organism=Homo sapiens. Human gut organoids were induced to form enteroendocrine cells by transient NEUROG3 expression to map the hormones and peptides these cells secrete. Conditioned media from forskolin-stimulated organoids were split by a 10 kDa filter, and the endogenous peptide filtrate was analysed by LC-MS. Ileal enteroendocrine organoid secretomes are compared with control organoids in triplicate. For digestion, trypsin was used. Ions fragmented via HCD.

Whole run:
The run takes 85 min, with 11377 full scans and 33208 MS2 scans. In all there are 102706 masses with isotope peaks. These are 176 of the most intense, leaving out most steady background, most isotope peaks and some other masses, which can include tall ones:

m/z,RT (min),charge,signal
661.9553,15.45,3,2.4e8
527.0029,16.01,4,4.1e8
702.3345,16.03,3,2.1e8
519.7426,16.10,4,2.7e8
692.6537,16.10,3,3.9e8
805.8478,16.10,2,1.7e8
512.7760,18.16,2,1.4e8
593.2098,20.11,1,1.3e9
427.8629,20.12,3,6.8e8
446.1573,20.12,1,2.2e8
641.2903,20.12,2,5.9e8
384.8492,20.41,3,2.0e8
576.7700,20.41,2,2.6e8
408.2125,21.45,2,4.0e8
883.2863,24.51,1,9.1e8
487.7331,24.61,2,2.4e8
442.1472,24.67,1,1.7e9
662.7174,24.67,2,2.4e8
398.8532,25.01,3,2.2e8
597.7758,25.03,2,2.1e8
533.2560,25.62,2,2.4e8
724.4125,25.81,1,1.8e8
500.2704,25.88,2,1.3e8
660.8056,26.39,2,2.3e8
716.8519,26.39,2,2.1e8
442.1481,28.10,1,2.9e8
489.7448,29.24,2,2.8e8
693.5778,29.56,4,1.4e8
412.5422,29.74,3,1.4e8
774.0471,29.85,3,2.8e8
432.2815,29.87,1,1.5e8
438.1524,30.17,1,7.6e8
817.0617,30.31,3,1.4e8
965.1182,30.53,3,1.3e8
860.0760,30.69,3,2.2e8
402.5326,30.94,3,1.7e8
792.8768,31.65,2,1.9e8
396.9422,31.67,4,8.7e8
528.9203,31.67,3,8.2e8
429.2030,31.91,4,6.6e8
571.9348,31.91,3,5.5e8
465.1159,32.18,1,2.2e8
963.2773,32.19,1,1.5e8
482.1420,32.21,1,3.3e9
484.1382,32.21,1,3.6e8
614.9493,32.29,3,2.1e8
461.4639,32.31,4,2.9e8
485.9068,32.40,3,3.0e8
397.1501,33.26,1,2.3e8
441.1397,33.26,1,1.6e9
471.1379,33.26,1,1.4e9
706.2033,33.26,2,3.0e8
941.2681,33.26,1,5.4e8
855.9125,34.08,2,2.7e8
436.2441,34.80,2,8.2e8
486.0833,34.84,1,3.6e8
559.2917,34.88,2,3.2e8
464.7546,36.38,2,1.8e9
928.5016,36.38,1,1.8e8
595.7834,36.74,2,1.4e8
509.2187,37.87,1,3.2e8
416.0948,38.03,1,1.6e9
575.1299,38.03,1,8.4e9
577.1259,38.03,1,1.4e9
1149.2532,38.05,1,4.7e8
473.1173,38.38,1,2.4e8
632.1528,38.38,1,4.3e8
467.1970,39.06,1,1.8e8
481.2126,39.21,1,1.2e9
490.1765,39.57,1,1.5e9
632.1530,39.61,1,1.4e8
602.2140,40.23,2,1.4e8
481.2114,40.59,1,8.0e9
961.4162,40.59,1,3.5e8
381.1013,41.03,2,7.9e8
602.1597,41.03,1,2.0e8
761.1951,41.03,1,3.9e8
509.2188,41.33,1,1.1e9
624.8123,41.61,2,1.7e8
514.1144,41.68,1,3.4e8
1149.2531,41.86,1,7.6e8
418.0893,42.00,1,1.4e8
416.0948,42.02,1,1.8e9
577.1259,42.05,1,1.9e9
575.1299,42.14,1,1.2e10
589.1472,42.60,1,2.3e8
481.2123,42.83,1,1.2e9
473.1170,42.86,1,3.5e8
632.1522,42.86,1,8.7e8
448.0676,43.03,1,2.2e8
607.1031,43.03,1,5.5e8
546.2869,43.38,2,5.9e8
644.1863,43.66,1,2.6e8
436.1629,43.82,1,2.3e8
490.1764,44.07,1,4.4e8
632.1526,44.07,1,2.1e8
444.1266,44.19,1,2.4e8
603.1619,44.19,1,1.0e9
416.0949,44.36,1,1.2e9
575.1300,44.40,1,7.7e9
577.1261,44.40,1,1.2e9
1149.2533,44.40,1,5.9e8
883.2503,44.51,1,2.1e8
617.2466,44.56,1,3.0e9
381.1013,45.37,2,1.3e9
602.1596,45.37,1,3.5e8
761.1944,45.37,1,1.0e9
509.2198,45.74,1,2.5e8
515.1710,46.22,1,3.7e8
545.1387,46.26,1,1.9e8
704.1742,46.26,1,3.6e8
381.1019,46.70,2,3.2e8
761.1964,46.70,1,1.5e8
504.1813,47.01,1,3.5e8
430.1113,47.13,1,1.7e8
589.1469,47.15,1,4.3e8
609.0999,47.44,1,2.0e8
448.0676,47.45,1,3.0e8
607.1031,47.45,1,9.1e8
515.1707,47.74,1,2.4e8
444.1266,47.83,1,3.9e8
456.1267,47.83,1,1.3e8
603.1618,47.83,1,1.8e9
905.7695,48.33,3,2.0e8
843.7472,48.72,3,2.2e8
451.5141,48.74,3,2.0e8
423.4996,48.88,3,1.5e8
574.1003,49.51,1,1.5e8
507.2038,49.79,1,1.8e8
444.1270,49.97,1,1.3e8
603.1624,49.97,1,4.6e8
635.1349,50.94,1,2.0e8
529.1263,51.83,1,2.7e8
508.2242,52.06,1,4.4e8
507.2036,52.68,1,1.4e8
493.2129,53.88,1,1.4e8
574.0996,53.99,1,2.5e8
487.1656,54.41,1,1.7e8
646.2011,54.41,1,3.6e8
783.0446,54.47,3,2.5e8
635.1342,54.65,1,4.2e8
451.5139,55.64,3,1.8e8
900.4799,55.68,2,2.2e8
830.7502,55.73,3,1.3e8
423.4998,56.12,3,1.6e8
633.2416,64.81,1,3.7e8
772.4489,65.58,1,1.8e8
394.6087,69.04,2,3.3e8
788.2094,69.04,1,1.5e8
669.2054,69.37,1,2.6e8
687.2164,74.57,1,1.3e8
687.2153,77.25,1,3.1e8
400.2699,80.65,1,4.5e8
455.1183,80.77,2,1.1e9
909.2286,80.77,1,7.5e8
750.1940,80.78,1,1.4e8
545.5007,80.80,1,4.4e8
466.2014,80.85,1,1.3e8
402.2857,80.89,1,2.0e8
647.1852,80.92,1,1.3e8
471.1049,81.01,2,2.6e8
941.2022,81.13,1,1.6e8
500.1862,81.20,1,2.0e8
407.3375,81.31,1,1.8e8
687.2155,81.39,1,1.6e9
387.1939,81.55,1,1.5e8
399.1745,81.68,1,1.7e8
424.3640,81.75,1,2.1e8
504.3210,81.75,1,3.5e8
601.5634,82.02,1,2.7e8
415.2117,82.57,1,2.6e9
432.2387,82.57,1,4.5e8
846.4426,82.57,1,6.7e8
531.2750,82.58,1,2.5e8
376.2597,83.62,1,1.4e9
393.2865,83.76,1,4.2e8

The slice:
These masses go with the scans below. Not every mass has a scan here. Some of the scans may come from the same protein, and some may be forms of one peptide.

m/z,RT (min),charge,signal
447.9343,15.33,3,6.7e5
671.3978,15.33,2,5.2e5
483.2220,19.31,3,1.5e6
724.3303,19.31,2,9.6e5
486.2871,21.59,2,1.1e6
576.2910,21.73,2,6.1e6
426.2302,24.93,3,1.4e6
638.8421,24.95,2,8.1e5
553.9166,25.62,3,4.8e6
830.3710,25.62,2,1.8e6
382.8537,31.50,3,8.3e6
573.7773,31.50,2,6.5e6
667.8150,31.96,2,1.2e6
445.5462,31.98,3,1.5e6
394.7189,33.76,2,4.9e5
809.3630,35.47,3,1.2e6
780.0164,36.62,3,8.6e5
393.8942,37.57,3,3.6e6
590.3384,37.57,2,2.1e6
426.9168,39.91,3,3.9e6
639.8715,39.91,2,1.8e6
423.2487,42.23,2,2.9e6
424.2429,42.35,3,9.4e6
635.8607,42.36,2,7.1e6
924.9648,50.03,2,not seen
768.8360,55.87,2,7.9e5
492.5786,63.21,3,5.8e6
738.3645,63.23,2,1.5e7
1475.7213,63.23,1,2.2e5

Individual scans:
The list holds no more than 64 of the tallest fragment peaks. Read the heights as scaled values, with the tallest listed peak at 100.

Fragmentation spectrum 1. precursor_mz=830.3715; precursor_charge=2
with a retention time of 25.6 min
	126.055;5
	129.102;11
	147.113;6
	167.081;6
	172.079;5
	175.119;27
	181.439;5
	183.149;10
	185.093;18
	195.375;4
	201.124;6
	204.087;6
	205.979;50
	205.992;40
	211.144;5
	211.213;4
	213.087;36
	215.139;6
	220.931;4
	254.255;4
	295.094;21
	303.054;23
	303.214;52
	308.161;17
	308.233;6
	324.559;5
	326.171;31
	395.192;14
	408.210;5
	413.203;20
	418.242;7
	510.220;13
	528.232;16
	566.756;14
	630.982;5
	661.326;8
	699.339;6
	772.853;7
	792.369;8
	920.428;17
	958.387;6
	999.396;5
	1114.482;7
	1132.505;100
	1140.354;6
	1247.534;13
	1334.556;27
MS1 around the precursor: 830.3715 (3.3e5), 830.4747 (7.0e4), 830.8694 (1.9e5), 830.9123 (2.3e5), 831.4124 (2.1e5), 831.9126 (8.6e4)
Marked peaks:
mz,ion
175.119,y1 +R
303.214,y2 +K
418.242,y3 +D
661.326,y5 +NE
792.369,y6 +M
920.428,y7 +Q
1132.505,y9 +PD
566.756,y9++
1247.534,y10 +D
1334.556,y11 +S
772.853,y13++ +PL
213.087,b2 +DP
326.171,b3 +L
413.203,b4 +S
528.232,b5 +D
308.161,b3-H2O
395.192,b4-H2O
510.220,b5-H2O
185.093,a2
183.149,PL-CO internal
201.124,LS internal
211.144,PL internal
Suggested sequence: DPLSDPDQMNEDKR (99%)

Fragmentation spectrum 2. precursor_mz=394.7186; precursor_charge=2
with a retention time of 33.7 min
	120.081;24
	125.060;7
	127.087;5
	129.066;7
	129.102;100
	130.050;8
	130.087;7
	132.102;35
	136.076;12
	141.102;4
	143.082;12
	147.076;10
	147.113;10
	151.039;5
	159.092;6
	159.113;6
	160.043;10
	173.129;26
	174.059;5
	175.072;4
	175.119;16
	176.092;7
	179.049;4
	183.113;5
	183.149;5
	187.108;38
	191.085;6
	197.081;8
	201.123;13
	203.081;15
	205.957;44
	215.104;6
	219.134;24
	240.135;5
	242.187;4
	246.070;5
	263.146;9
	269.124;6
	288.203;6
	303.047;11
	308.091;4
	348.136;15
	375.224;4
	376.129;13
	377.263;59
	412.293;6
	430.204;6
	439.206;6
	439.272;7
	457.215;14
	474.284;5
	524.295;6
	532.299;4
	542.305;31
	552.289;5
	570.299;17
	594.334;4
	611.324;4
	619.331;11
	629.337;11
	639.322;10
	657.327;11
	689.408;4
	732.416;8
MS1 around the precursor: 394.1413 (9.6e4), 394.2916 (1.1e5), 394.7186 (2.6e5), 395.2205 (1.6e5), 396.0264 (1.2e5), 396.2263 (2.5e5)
Marked peaks:
mz,ion
132.102,y1 +L
219.134,y2 +S
457.215,b4
570.299,b5 +L
657.327,b6 +S
201.123,y2-H2O
269.124,b2-NH3
439.206,b4-H2O
552.289,b5-H2O
639.322,b6-H2O
542.305,a5
629.337,a6
Suggested sequence: ERNGLSL (85%)

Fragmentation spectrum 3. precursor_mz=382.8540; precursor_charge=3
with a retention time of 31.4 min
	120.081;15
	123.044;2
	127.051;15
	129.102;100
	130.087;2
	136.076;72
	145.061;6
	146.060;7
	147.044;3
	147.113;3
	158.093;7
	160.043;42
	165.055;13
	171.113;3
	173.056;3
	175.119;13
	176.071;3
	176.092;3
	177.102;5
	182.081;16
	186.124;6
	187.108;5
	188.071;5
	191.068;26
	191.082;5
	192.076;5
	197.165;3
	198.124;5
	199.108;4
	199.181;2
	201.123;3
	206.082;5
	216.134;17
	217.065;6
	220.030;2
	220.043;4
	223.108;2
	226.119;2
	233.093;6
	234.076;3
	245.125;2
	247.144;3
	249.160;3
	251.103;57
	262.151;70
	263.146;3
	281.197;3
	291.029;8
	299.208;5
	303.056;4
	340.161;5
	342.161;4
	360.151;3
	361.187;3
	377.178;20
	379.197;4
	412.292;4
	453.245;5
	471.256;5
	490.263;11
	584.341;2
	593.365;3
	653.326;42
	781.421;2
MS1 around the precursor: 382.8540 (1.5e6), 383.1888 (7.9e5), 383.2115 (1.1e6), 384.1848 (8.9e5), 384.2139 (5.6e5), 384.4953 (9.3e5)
Marked peaks:
mz,ion
175.119,y1 +R
262.151,y2 +S
377.178,y3 +D
490.263,y4 +L
653.326,y5 +Y
781.421,y6 +K
158.093,y1-NH3
245.125,y2-NH3
360.151,y3-NH3
251.103,a2
198.124,SK-H2O internal
216.134,SK internal
361.187,YSK-H2O internal
379.197,YSK internal
136.076,immonium Y
Suggested sequence: DYSKYLDSR (99%)

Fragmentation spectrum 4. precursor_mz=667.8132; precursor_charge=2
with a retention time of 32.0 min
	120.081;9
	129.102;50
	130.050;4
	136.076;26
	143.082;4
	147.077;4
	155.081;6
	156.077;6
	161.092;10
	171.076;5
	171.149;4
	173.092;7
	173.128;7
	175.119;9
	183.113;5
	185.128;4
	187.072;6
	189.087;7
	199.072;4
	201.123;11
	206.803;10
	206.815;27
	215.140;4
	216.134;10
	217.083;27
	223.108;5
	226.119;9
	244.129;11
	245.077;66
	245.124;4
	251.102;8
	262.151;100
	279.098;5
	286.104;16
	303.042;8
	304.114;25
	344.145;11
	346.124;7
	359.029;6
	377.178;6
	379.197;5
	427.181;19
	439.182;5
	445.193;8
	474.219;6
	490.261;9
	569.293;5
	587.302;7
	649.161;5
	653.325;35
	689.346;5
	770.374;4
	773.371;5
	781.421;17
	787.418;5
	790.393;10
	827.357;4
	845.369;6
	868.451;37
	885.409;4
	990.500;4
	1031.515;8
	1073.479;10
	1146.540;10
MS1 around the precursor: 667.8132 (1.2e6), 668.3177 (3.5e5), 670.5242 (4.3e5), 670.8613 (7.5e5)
Against scan 3, the neutral mass is about 188.07 Da heavier. Shared peaks include scan 3's y1, y2, y3, y4, y5 and y6.
Marked peaks:
mz,ion
175.119,y1 +R
262.151,y2 +S
377.178,y3 +D
490.261,y4 +L
653.325,y5 +Y
781.421,y6 +K
868.451,y7 +S
1031.515,y8 +Y
1146.540,y9 +D
189.087,b2 +TS
304.114,b3 +D
845.369,b7
1073.479,b9 +LD
245.124,y2-NH3
171.076,b2-H2O
286.104,b3-H2O
827.357,b7-H2O
161.092,a2
216.134,SK internal
223.108,YS-CO internal
251.102,YS internal
279.098,DY internal
379.197,YSK internal
136.076,immonium Y
Suggested sequence: TSDYSKYLDSR (90%)

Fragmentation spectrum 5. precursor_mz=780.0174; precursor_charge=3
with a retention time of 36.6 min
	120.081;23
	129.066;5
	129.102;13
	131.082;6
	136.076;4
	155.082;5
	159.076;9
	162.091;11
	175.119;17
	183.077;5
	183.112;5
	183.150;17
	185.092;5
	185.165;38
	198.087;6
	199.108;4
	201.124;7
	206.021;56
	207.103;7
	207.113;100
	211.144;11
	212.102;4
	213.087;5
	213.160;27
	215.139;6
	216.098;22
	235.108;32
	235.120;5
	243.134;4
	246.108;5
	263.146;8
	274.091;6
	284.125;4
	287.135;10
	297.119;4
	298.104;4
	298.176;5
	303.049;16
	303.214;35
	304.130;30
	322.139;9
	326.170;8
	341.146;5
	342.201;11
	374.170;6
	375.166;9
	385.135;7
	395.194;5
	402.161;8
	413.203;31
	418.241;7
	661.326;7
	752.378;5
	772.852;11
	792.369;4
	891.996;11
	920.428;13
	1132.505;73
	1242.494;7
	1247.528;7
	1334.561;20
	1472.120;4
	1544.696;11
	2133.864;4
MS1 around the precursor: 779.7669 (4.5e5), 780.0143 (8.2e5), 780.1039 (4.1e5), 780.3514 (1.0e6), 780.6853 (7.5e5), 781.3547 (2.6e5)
Against scan 1, the neutral mass is about 678.30 Da heavier. The peaks in common include scan 1's y3, y5, y6, y7, y9, y10, y11 and y13++.
Marked peaks:
mz,ion
175.119,y1 +R
303.214,y2 +K
418.241,y3 +D
661.326,y5 +NE
792.369,y6 +M
920.428,y7 +Q
1132.505,y9 +PD
1247.528,y10 +D
1334.561,y11 +S
1544.696,y13 +PL
772.852,y13++
235.108,b2 +SF
322.139,b3 +S
304.130,b3-H2O
375.166,b4-H2O
207.113,a2
131.082,SA-CO internal
159.076,SA internal
183.112,LS-H2O internal
183.150,PL-CO internal
185.092,DP-CO internal
198.087,SQ-H2O internal
201.124,LS internal
211.144,PL internal
213.087,DP internal
216.098,SQ internal
246.108,SAS internal
284.125,ADP internal
287.135,ASQ internal
298.176,PLS internal
326.170,DPL internal
341.146,PDQ internal
374.170,SASQ internal
402.161,SQAD internal
413.203,DPLS internal
120.081,immonium F
Suggested sequence: SFSASQADPLSDPDQMNEDKR (99%)

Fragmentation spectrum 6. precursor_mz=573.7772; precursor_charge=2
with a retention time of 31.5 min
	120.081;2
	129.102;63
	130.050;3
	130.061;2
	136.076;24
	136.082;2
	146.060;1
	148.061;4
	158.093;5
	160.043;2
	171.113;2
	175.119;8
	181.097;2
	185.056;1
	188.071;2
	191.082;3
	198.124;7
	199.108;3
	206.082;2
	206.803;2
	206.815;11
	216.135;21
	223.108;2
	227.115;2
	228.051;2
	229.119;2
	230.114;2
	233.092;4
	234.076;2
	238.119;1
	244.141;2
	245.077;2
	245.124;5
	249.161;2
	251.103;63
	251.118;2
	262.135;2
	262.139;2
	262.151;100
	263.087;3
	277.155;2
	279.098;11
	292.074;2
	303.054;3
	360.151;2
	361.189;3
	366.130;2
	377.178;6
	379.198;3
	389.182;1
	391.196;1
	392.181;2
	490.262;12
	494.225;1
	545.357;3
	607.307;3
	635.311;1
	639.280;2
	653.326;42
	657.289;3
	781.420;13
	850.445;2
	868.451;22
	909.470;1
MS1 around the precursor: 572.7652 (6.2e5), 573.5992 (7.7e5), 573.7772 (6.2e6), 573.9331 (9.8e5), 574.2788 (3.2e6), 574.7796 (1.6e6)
The same neutral mass as scan 3, at another charge and at about the same time. Recurring here: that scan's y1, y2, y3, y4, y5 and y6.
Marked peaks:
mz,ion
175.119,y1 +R
262.151,y2 +S
377.178,y3 +D
490.262,y4 +L
653.326,y5 +Y
781.420,y6 +K
868.451,y7 +S
279.098,b2 +DY
366.130,b3 +S
494.225,b4 +K
657.289,b5 +Y
158.093,y1-NH3
244.141,y2-H2O
245.124,y2-NH3
360.151,y3-NH3
635.311,y5-H2O
850.445,y7-H2O
639.280,b5-H2O
251.103,a2
198.124,SK-H2O internal
216.135,SK internal
229.119,LD internal
249.161,YL-CO internal
277.155,YL internal
361.189,YSK-H2O internal
379.198,YSK internal
392.181,YLD internal
136.076,immonium Y
Suggested sequence: DYSKYLDSR (99%)

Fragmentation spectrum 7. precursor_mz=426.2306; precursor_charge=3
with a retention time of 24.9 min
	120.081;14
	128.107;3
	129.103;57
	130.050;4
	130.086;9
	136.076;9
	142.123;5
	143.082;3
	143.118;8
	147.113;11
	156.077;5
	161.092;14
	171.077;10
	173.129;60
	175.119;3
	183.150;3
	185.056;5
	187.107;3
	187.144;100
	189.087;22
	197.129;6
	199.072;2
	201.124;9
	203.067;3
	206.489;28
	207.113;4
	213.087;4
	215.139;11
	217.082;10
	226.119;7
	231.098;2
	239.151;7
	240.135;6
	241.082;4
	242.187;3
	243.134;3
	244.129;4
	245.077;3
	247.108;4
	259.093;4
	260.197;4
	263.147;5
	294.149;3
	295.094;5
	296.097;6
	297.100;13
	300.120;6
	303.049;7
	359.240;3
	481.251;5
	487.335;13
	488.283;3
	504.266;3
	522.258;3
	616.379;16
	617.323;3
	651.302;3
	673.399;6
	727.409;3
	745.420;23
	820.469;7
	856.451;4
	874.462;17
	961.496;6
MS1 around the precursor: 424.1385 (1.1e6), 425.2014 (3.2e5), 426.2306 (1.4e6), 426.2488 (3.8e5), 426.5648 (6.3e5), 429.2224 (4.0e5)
Marked peaks:
mz,ion
147.113,y1 +K
260.197,y2 +L
487.335,y4 +AR
616.379,y5 +E
745.420,y6 +E
874.462,y7 +E
961.496,y8 +S
481.251,y8++
215.139,b2 +TL
129.103,y1-H2O
130.086,y1-NH3
242.187,y2-H2O
727.409,y6-H2O
856.451,y7-H2O
197.129,b2-H2O
187.144,a2
Suggested sequence: TLTSEEEARLK (99%)

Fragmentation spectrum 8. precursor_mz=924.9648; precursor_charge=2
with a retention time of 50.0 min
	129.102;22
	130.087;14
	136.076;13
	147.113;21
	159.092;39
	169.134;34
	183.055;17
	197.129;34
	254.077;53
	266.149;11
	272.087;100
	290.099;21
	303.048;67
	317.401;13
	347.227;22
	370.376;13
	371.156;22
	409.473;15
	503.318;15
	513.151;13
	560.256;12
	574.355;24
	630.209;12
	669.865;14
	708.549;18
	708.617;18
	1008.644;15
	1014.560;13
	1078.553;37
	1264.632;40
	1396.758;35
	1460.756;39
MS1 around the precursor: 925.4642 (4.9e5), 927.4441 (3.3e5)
Marked peaks:
mz,ion
147.113,y1 +K
347.227,y3 +SL
503.318,y5 +GV
574.355,y6 +A
1078.553,y11
1264.632,y12 +W
1460.756,y14 +PV
290.099,b3 +DSS
129.102,y1-H2O
130.087,y1-NH3
1014.560,y11-CH4SO
1396.758,y14-CH4SO
272.087,b3-H2O
371.156,b4-H2O
169.134,VP-CO internal
197.129,VP internal
159.092,immonium W
Suggested sequence: DSSVPVWSGM(ox)NVAGVSLK (90%)

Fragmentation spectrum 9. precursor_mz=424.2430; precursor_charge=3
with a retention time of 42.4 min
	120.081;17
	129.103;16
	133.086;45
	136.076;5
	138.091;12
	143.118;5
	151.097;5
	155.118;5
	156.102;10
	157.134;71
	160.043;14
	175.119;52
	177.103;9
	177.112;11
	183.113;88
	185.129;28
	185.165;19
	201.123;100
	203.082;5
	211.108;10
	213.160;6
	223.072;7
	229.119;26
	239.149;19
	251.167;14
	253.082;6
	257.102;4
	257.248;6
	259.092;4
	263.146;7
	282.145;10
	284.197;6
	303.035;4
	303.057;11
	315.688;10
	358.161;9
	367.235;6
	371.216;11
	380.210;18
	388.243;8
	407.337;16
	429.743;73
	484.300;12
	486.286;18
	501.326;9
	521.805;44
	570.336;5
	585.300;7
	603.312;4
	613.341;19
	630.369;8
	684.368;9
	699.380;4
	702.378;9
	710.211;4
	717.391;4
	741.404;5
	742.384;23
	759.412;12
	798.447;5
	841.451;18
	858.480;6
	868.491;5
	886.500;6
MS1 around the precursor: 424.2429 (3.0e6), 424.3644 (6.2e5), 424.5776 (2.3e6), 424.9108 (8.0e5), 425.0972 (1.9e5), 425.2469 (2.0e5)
Marked peaks:
mz,ion
175.119,y1 +R
388.243,y3 +GR
501.326,y4 +L
251.167,y4++
630.369,y5 +E
315.688,y5++
759.412,y6 +E
380.210,y6++
858.480,y7 +V
429.743,y7++
486.286,y8++ +I
521.805,y9++ +A
229.119,b2 +EV
371.216,y3-NH3
484.300,y4-NH3
613.341,y5-NH3
741.404,y6-H2O
742.384,y6-NH3
841.451,y7-NH3
211.108,b2-H2O
282.145,b3-H2O
201.123,a2
157.134,AI-CO internal
185.129,AI internal
185.165,IV-CO internal
213.160,IV internal
259.092,EE internal
284.197,VAI internal
358.161,VEE internal
Suggested sequence: EVAIVEELGRR (99%)

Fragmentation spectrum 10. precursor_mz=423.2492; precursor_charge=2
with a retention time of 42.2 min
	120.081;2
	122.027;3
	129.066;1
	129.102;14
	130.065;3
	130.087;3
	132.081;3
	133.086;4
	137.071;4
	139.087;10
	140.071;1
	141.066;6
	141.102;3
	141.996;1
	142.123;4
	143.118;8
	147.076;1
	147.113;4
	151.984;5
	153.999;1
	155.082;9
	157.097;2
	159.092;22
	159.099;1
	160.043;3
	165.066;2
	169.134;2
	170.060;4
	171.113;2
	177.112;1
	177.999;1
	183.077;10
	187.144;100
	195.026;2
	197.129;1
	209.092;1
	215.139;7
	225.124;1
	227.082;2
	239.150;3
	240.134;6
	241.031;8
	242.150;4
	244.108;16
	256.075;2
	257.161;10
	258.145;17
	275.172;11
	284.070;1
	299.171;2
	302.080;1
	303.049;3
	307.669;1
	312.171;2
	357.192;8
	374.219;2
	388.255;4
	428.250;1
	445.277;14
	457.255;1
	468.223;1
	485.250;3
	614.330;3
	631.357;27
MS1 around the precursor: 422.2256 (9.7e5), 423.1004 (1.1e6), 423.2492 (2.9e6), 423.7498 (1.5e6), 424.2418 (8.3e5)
Marked peaks:
mz,ion
147.113,y1 +K
275.172,y2 +Q
388.255,y3 +I
445.277,y4 +G
631.357,y5 +W
215.139,b2 +TL
129.102,y1-H2O
130.087,y1-NH3
257.161,y2-H2O
258.145,y2-NH3
428.250,y4-NH3
614.330,y5-NH3
307.669,y5-NH3++
197.129,b2-H2O
187.144,a2
143.118,GI-CO internal
171.113,GI internal
242.150,IQ internal
244.108,WG internal
299.171,GIQ internal
357.192,LWG internal
485.250,WGIQ internal
159.092,immonium W
Suggested sequence: TLWGIQK (99%)

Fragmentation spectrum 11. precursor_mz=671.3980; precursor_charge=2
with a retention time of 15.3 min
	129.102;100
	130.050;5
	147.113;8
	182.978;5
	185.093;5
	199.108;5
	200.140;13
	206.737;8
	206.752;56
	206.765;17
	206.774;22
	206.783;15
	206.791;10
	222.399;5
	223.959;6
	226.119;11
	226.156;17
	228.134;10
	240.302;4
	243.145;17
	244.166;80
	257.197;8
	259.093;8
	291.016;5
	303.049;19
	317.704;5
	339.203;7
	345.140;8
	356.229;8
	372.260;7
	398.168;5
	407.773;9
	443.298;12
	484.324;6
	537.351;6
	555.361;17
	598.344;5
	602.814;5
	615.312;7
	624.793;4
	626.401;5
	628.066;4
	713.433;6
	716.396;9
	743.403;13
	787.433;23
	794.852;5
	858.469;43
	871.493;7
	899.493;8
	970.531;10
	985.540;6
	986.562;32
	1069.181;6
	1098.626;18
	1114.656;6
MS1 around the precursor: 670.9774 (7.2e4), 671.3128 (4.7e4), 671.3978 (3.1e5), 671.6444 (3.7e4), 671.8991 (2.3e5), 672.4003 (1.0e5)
Marked peaks:
mz,ion
147.113,y1 +K
244.166,y2 +P
372.260,y3 +K
443.298,y4 +A
716.396,y7 +SGE
787.433,y8 +A
858.469,y9 +A
986.562,y10 +K
1114.656,y11 +K
228.134,b2 +LN
356.229,b3 +K
484.324,b4 +K
555.361,b5 +A
626.401,b6 +A
713.433,b7 +S
899.493,b9 +GE
970.531,b10 +A
1098.626,b11 +K
598.344,b12++ +P
129.102,y1-H2O
226.156,y2-H2O
339.203,b3-NH3
537.351,b5-H2O
200.140,a2
243.145,NK internal
257.197,KK internal
345.140,ASGE internal
Suggested sequence: LNKKAASGEAKPK (99%)

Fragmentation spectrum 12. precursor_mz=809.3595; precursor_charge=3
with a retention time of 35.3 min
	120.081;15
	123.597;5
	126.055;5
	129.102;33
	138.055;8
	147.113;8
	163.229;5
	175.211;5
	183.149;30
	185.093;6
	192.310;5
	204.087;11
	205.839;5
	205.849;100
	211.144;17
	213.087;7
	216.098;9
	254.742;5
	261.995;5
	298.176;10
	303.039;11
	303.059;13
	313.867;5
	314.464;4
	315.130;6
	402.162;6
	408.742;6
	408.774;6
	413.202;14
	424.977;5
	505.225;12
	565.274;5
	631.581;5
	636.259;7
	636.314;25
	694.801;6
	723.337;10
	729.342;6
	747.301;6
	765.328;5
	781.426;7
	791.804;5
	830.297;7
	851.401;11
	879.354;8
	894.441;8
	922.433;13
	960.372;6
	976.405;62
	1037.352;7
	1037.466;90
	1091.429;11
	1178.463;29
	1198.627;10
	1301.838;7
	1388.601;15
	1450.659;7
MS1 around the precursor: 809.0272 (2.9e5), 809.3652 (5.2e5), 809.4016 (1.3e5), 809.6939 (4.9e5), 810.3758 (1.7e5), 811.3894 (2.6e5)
Marked peaks:
mz,ion
147.113,y1 +K
505.225,y4 +NED
636.259,y5 +M
879.354,y7 +DQ
976.405,y8 +P
1091.429,y9 +D
1178.463,y10 +S
1388.601,y12 +PL
694.801,y12++
565.274,b5
636.314,b6 +A
723.337,b7 +S
851.401,b8 +Q
922.433,b9 +A
1037.466,b10 +D
129.102,y1-H2O
747.301,y6-NH3
894.441,a9
183.149,PL-CO internal
185.093,DP-CO internal
211.144,PL internal
213.087,DP internal
216.098,SQ internal
298.176,PLS internal
315.130,QAD internal
402.162,SQAD internal
413.202,DPLS internal
120.081,immonium F
Suggested sequence: SRSFSASQADPLSDPDQMNEDK at M+1 (99%)

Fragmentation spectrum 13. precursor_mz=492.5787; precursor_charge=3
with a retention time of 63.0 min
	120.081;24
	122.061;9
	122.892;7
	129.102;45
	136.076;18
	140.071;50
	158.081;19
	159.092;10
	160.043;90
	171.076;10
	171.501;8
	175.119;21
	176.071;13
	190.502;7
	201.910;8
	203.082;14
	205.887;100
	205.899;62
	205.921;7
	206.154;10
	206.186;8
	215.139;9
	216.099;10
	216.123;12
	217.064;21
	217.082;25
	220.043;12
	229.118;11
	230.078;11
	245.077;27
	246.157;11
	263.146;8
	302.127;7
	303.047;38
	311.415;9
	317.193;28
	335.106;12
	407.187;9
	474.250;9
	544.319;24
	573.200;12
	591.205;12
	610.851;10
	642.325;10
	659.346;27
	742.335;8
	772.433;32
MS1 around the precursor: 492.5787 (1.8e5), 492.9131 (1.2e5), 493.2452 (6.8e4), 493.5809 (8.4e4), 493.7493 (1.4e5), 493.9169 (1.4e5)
Marked peaks:
mz,ion
175.119,y1 +R
246.157,y2 +A
317.193,y3 +A
544.319,y5 +NL
659.346,y6 +D
772.433,y7 +L
245.077,b2 +DE
591.205,b5 +MNT
642.325,y6-NH3
573.200,b5-H2O
217.082,a2
Suggested sequence: DEMNTILDNLAAR (99%)

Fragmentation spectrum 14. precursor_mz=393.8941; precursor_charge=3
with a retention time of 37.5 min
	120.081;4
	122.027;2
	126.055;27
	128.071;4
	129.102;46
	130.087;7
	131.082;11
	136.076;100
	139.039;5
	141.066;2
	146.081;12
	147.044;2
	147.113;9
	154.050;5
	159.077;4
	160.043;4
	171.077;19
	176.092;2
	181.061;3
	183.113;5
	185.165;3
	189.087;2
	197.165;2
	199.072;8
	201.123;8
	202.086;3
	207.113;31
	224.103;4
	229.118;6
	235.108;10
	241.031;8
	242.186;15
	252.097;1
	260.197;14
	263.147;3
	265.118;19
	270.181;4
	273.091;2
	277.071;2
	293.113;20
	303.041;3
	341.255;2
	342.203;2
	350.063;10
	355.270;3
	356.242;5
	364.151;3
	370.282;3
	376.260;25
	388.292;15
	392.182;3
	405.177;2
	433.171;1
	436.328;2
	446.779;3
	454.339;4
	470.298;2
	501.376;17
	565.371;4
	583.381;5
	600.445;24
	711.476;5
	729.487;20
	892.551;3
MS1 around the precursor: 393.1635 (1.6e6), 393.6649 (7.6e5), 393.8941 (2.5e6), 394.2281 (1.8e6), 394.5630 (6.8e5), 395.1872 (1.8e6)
Marked peaks:
mz,ion
147.113,y1 +K
260.197,y2 +L
388.292,y3 +K
501.376,y4 +I
600.445,y5 +V
729.487,y6 +E
892.551,y7 +Y
446.779,y7++
129.102,y1-H2O
130.087,y1-NH3
242.186,y2-H2O
370.282,y3-H2O
711.476,y6-H2O
356.242,y6-H2O++
199.072,b2-H2O
433.171,b4-H2O
189.087,a2
341.255,VIK internal
342.203,EVI internal
355.270,IKL internal
364.151,AYE internal
392.182,YEV internal
454.339,VIKL internal
470.298,EVIK internal
136.076,immonium Y
Suggested sequence: ESAYEVIKLK (99%)

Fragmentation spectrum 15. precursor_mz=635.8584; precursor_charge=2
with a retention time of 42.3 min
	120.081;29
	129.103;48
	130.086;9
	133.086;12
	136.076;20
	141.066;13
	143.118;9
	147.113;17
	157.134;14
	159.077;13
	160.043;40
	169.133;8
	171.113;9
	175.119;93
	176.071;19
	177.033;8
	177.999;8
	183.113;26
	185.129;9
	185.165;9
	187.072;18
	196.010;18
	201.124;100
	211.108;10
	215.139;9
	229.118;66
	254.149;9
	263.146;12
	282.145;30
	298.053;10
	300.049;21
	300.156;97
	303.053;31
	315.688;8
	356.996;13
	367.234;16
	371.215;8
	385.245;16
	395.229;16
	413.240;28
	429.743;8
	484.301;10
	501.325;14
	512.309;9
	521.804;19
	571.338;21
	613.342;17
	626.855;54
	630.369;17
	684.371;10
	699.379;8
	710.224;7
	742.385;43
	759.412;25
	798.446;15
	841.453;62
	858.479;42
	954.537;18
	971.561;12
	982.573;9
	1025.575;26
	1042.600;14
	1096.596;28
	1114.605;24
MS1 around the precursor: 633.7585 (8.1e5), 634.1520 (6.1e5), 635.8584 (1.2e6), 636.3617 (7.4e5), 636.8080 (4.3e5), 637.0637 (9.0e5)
The same neutral mass as scan 9, at another charge and at about the same time. Recurring here: that scan's y1, y4, y5, y5++, y6, y7, y7++ and y9++.
Marked peaks:
mz,ion
175.119,y1 +R
501.325,y4 +LGR
630.369,y5 +E
315.688,y5++
759.412,y6 +E
858.479,y7 +V
429.743,y7++
971.561,y8 +I
1042.600,y9 +A
521.804,y9++
571.338,y10++ +V
229.118,b2 +EV
300.156,b3 +A
413.240,b4 +I
512.309,b5 +V
1096.596,b10
371.215,y3-NH3
484.301,y4-NH3
613.342,y5-NH3
742.385,y6-NH3
841.453,y7-NH3
954.537,y8-NH3
1025.575,y9-NH3
211.108,b2-H2O
282.145,b3-H2O
395.229,b4-H2O
201.124,a2
385.245,a4
626.855,prec-H2O++
143.118,VA-CO internal
157.134,AI-CO internal
171.113,VA internal
185.129,AI internal
Suggested sequence: EVAIVEELGRR (99%)

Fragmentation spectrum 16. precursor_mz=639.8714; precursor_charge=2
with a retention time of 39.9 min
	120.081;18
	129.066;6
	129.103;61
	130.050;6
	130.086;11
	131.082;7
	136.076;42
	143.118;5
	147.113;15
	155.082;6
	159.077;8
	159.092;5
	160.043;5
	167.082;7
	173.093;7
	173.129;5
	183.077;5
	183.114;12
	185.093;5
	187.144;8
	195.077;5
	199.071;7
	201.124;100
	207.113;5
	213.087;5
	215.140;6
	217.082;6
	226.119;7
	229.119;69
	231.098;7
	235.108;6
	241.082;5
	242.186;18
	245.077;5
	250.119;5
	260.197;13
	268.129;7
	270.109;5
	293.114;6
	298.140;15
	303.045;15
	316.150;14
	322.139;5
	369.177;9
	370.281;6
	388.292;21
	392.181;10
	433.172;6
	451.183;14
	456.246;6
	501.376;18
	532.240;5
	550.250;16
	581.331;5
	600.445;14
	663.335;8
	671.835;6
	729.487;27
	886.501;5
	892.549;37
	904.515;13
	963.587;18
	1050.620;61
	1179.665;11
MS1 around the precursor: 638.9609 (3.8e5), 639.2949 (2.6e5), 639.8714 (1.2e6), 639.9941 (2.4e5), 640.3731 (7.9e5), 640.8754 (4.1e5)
Compared with scan 14, this peptide measures about 99.07 Da heavier. The peaks in common include that scan's y1, y2, y3, y4, y5, y6 and y7.
Marked peaks:
mz,ion
147.113,y1 +K
260.197,y2 +L
388.292,y3 +K
501.376,y4 +I
600.445,y5 +V
729.487,y6 +E
892.549,y7 +Y
963.587,y8 +A
1050.620,y9 +S
1179.665,y10 +E
229.119,b2 +VE
316.150,b3 +S
550.250,b5 +AY
129.103,y1-H2O
130.086,y1-NH3
242.186,y2-H2O
370.281,y3-H2O
581.331,y10-H2O++
298.140,b3-H2O
369.177,b4-H2O
532.240,b5-H2O
201.124,a2
131.082,SA-CO internal
159.077,SA internal
199.071,ES-H2O internal
207.113,AY-CO internal
217.082,ES internal
235.108,AY internal
293.114,YE internal
322.139,SAY internal
392.181,YEV internal
451.183,ESAY internal
136.076,immonium Y
Suggested sequence: VESAYEVIKLK (99%)

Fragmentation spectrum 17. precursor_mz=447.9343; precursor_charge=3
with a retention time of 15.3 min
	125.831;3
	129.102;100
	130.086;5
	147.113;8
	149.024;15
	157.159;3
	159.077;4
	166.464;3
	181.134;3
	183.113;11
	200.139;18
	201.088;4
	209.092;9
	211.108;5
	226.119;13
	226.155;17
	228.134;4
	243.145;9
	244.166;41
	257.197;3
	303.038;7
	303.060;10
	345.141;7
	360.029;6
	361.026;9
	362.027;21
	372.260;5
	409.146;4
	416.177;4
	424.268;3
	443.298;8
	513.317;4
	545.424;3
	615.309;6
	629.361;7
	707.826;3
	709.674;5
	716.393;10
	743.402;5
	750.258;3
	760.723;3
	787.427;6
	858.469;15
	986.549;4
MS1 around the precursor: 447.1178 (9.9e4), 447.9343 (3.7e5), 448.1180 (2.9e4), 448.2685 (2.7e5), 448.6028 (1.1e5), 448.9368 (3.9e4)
The same neutral mass as scan 11, at another charge and at about the same time. Shared peaks include that scan's b2, y1, y2, y3, y4, y7, y8 and y9.
Marked peaks:
mz,ion
147.113,y1 +K
244.166,y2 +P
372.260,y3 +K
443.298,y4 +A
629.361,y6 +GE
716.393,y7 +S
787.427,y8 +A
858.469,y9 +A
228.134,b2 +LN
129.102,y1-H2O
130.086,y1-NH3
226.155,y2-H2O
211.108,b2-NH3
200.139,a2
345.141,ASGE internal
Suggested sequence: LNKKAASGEAKPK (99%)

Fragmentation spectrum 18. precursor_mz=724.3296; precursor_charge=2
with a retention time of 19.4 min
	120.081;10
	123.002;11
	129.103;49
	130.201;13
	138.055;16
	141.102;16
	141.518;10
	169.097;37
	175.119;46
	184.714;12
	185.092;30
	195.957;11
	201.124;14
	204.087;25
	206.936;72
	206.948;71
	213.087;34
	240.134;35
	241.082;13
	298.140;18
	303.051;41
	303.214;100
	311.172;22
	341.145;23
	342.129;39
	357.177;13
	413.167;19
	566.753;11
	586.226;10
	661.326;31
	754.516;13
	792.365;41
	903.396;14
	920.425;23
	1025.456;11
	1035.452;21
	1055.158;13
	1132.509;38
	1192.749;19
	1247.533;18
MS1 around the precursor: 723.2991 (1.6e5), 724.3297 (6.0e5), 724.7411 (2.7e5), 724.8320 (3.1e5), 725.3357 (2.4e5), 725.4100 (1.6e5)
Against scan 1, the neutral mass is about 212.08 Da lighter. Shared peaks include scan 1's y1, y2, y5, y6, y7, y9, y9++ and y10. Shifted by that mass: that scan's b4 to 201.124 (b2 here).
Marked peaks:
mz,ion
175.119,y1 +R
303.214,y2 +K
661.326,y5 +NED
792.365,y6 +M
920.425,y7 +Q
1035.452,y8 +D
1132.509,y9 +P
566.753,y9++
1247.533,y10 +D
201.124,b2 +LS
903.396,y7-NH3
298.140,b3-H2O
341.145,PDQ internal
586.226,PDQMN internal
Suggested sequence: LSDPDQMNEDKR (99%)

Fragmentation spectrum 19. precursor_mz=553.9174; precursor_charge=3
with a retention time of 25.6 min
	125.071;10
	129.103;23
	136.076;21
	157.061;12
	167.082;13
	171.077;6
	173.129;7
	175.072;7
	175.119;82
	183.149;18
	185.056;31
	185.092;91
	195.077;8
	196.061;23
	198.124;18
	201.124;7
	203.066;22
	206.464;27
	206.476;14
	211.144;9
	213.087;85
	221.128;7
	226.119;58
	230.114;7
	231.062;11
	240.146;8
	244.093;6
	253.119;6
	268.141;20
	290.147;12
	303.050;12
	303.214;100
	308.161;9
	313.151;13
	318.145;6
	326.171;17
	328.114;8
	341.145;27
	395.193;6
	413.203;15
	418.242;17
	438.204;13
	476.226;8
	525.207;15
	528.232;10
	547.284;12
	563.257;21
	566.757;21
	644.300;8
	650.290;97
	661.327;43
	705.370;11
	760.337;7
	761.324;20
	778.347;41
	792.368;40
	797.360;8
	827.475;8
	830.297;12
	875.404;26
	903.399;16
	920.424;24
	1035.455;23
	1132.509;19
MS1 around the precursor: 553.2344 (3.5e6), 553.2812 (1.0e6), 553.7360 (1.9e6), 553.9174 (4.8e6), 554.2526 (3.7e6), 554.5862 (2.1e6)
The same neutral mass as scan 1, in a different charge state and at about the same time. The peaks in common include scan 1's y1, y2, y3, y5, y6, y7, y9 and y9++.
Marked peaks:
mz,ion
175.119,y1 +R
303.214,y2 +K
418.242,y3 +D
547.284,y4 +E
661.327,y5 +N
792.368,y6 +M
920.424,y7 +Q
1035.455,y8 +D
1132.509,y9 +P
566.757,y9++
213.087,b2 +DP
326.171,b3 +L
413.203,b4 +S
528.232,b5 +D
644.300,y5-NH3
903.399,y7-NH3
195.077,b2-H2O
308.161,b3-H2O
395.193,b4-H2O
185.092,a2
173.129,LS-CO internal
175.072,SD-CO internal
183.149,PL-CO internal
185.056,SD-H2O internal
201.124,LS internal
203.066,SD internal
211.144,PL internal
244.093,DQ internal
328.114,DPD internal
341.145,PDQ internal
Suggested sequence: DPLSDPDQMNEDKR (99%)

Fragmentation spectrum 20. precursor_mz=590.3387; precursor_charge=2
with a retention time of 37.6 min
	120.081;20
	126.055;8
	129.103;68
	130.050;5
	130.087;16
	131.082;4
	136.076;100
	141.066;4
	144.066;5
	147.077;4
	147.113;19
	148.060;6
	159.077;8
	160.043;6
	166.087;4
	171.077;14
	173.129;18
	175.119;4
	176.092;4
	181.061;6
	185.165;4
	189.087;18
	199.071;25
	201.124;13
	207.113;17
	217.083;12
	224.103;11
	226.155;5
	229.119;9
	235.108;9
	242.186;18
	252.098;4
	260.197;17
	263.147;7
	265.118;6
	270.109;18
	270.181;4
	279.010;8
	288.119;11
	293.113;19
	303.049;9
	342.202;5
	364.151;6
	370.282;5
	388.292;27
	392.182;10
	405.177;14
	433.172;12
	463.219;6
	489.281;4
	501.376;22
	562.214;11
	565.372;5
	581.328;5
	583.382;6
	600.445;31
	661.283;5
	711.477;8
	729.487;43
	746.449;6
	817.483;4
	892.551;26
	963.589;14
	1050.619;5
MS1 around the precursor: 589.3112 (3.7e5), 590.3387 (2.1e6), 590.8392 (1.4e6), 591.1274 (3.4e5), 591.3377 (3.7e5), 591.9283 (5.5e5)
Same neutral mass as scan 14, at another charge and at about the same time. Shared peaks include that scan's y1, y2, y3, y4, y5, y6 and y7.
Marked peaks:
mz,ion
147.113,y1 +K
260.197,y2 +L
388.292,y3 +K
501.376,y4 +I
600.445,y5 +V
729.487,y6 +E
892.551,y7 +Y
963.589,y8 +A
1050.619,y9 +S
217.083,b2 +ES
288.119,b3 +A
129.103,y1-H2O
130.087,y1-NH3
242.186,y2-H2O
370.282,y3-H2O
711.477,y6-H2O
199.071,b2-H2O
270.109,b3-H2O
433.172,b4-H2O
562.214,b5-H2O
661.283,b6-H2O
189.087,a2
581.328,prec-H2O++
131.082,SA-CO internal
141.066,SA-H2O internal
159.077,SA internal
201.124,EV-CO internal
207.113,AY-CO internal
229.119,EV internal
235.108,AY internal
265.118,YE-CO internal
293.113,YE internal
342.202,EVI internal
364.151,AYE internal
392.182,YEV internal
463.219,AYEV internal
136.076,immonium Y
Suggested sequence: ESAYEVIKLK (99%)

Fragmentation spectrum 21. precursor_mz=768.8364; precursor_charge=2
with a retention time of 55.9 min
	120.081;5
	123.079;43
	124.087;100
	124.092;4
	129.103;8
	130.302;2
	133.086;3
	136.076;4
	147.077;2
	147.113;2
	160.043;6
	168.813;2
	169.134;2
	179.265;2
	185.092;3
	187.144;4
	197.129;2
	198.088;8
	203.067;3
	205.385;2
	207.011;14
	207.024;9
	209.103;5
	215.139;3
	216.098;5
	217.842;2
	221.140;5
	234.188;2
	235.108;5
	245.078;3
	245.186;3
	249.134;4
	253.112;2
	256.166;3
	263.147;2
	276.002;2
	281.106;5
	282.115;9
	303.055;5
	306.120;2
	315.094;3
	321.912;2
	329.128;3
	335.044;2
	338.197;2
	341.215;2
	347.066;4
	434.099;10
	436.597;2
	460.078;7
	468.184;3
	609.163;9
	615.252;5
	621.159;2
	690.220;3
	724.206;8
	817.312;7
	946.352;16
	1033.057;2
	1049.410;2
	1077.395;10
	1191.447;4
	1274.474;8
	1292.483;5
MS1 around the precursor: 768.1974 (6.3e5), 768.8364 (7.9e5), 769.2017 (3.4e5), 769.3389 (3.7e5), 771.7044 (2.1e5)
Marked peaks:
mz,ion
245.186,y2 +IL
209.103,b2 +HA
468.184,b5 +DGS
615.252,b6 +F
817.312,b8 +SD
946.352,b9 +E
1077.395,b10 +M
1191.447,b11 +N
1292.483,b12 +T
306.120,b3-H2O
1274.474,b12-H2O
120.081,immonium F
Suggested sequence: HADGSFSDEMNTIL (99%)

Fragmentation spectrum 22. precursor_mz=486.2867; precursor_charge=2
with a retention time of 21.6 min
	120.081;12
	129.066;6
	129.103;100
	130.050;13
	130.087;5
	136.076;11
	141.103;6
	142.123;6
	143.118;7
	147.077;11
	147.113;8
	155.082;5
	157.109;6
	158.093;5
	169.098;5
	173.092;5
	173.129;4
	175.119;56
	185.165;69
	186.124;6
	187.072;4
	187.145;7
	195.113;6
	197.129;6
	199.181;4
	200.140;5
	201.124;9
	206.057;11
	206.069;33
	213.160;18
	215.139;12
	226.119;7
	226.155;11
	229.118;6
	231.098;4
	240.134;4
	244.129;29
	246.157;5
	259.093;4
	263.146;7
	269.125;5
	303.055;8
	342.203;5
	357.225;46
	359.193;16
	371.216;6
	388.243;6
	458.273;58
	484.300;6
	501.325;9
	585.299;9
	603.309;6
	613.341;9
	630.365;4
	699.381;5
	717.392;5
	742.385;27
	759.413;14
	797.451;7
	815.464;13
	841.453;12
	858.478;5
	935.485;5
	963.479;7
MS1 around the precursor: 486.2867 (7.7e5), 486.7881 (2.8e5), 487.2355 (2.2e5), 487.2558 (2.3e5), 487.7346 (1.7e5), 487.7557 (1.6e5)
Compared with scan 15, this peptide measures about 299.14 Da lighter. Recurring here: scan 15's y1, y4, y5, y6 and y7. Shifted by that mass: that scan's b5 to 213.160 (b2 here), b10 to 797.451 (b7 here).
Marked peaks:
mz,ion
175.119,y1 +R
388.243,y3 +GR
501.325,y4 +L
630.365,y5 +E
759.413,y6 +E
858.478,y7 +V
213.160,b2 +IV
342.203,b3 +E
797.451,b7
157.109,y1-H2O
158.093,y1-NH3
371.216,y3-NH3
484.300,y4-NH3
613.341,y5-NH3
742.385,y6-NH3
841.453,y7-NH3
185.165,a2
Suggested sequence: IVEELGRR (99%)

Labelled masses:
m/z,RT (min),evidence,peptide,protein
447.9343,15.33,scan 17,LNKKAASGEAKPK,H1-5 (or a close relative)
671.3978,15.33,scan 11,LNKKAASGEAKPK,H1-5 (or a close relative)
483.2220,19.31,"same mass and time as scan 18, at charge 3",LSDPDQMNEDKR,GCG
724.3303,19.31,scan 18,LSDPDQMNEDKR,GCG
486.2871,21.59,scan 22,IVEELGRR,GCG
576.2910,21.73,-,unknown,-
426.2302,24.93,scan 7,TLTSEEEARLK,LDHA
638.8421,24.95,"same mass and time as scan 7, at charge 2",TLTSEEEARLK,LDHA
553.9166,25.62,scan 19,DPLSDPDQMNEDKR,GCG
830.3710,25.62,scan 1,DPLSDPDQMNEDKR,GCG
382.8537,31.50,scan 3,DYSKYLDSR,GCG
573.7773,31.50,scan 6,DYSKYLDSR,GCG
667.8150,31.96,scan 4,TSDYSKYLDSR,GCG
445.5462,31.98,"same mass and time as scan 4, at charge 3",TSDYSKYLDSR,GCG
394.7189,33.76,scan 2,ERNGLSL,H1-5
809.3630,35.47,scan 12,SRSFSASQADPLSDPDQMNEDK at M+1,GCG
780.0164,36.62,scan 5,SFSASQADPLSDPDQMNEDKR,GCG
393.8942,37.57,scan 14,ESAYEVIKLK,LDHA (or a close relative)
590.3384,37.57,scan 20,ESAYEVIKLK,LDHA (or a close relative)
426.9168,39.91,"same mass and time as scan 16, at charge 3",VESAYEVIKLK,LDHA (or a close relative)
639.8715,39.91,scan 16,VESAYEVIKLK,LDHA (or a close relative)
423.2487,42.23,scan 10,TLWGIQK,LDHA
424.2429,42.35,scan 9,EVAIVEELGRR,GCG
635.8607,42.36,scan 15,EVAIVEELGRR,GCG
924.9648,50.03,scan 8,DSSVPVWSGM(ox)NVAGVSLK,LDHA
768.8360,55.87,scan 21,HADGSFSDEMNTIL,GCG
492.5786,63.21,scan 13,DEMNTILDNLAAR,GCG
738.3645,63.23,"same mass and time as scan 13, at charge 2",DEMNTILDNLAAR,GCG
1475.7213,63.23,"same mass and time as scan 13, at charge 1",DEMNTILDNLAAR,GCG

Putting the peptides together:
- Scans 1, 3, 4, 5, 6, 9, 12, 13, 15, 18, 19, 21 and 22: 10 peptides of Pro-glucagon (GCG, P01275). These scans cover residues 30-52, 59-69 and 135-165 of its 180 residues.
- Scans 2, 11 and 17: 2 peptides of Histone H1.5 (H1-5, P16401). These scans cover residues 56-62 and 110-122 of its 226 residues. 1 of the peptides could also come from a close relative.
- Scans 7, 8, 10, 14, 16 and 20: 5 peptides of L-lactate dehydrogenase A chain (LDHA, P00338). These scans cover residues 195-212, 235-245, 307-317 and 322-328 of its 332 residues. 2 of the peptides could also come from a close relative.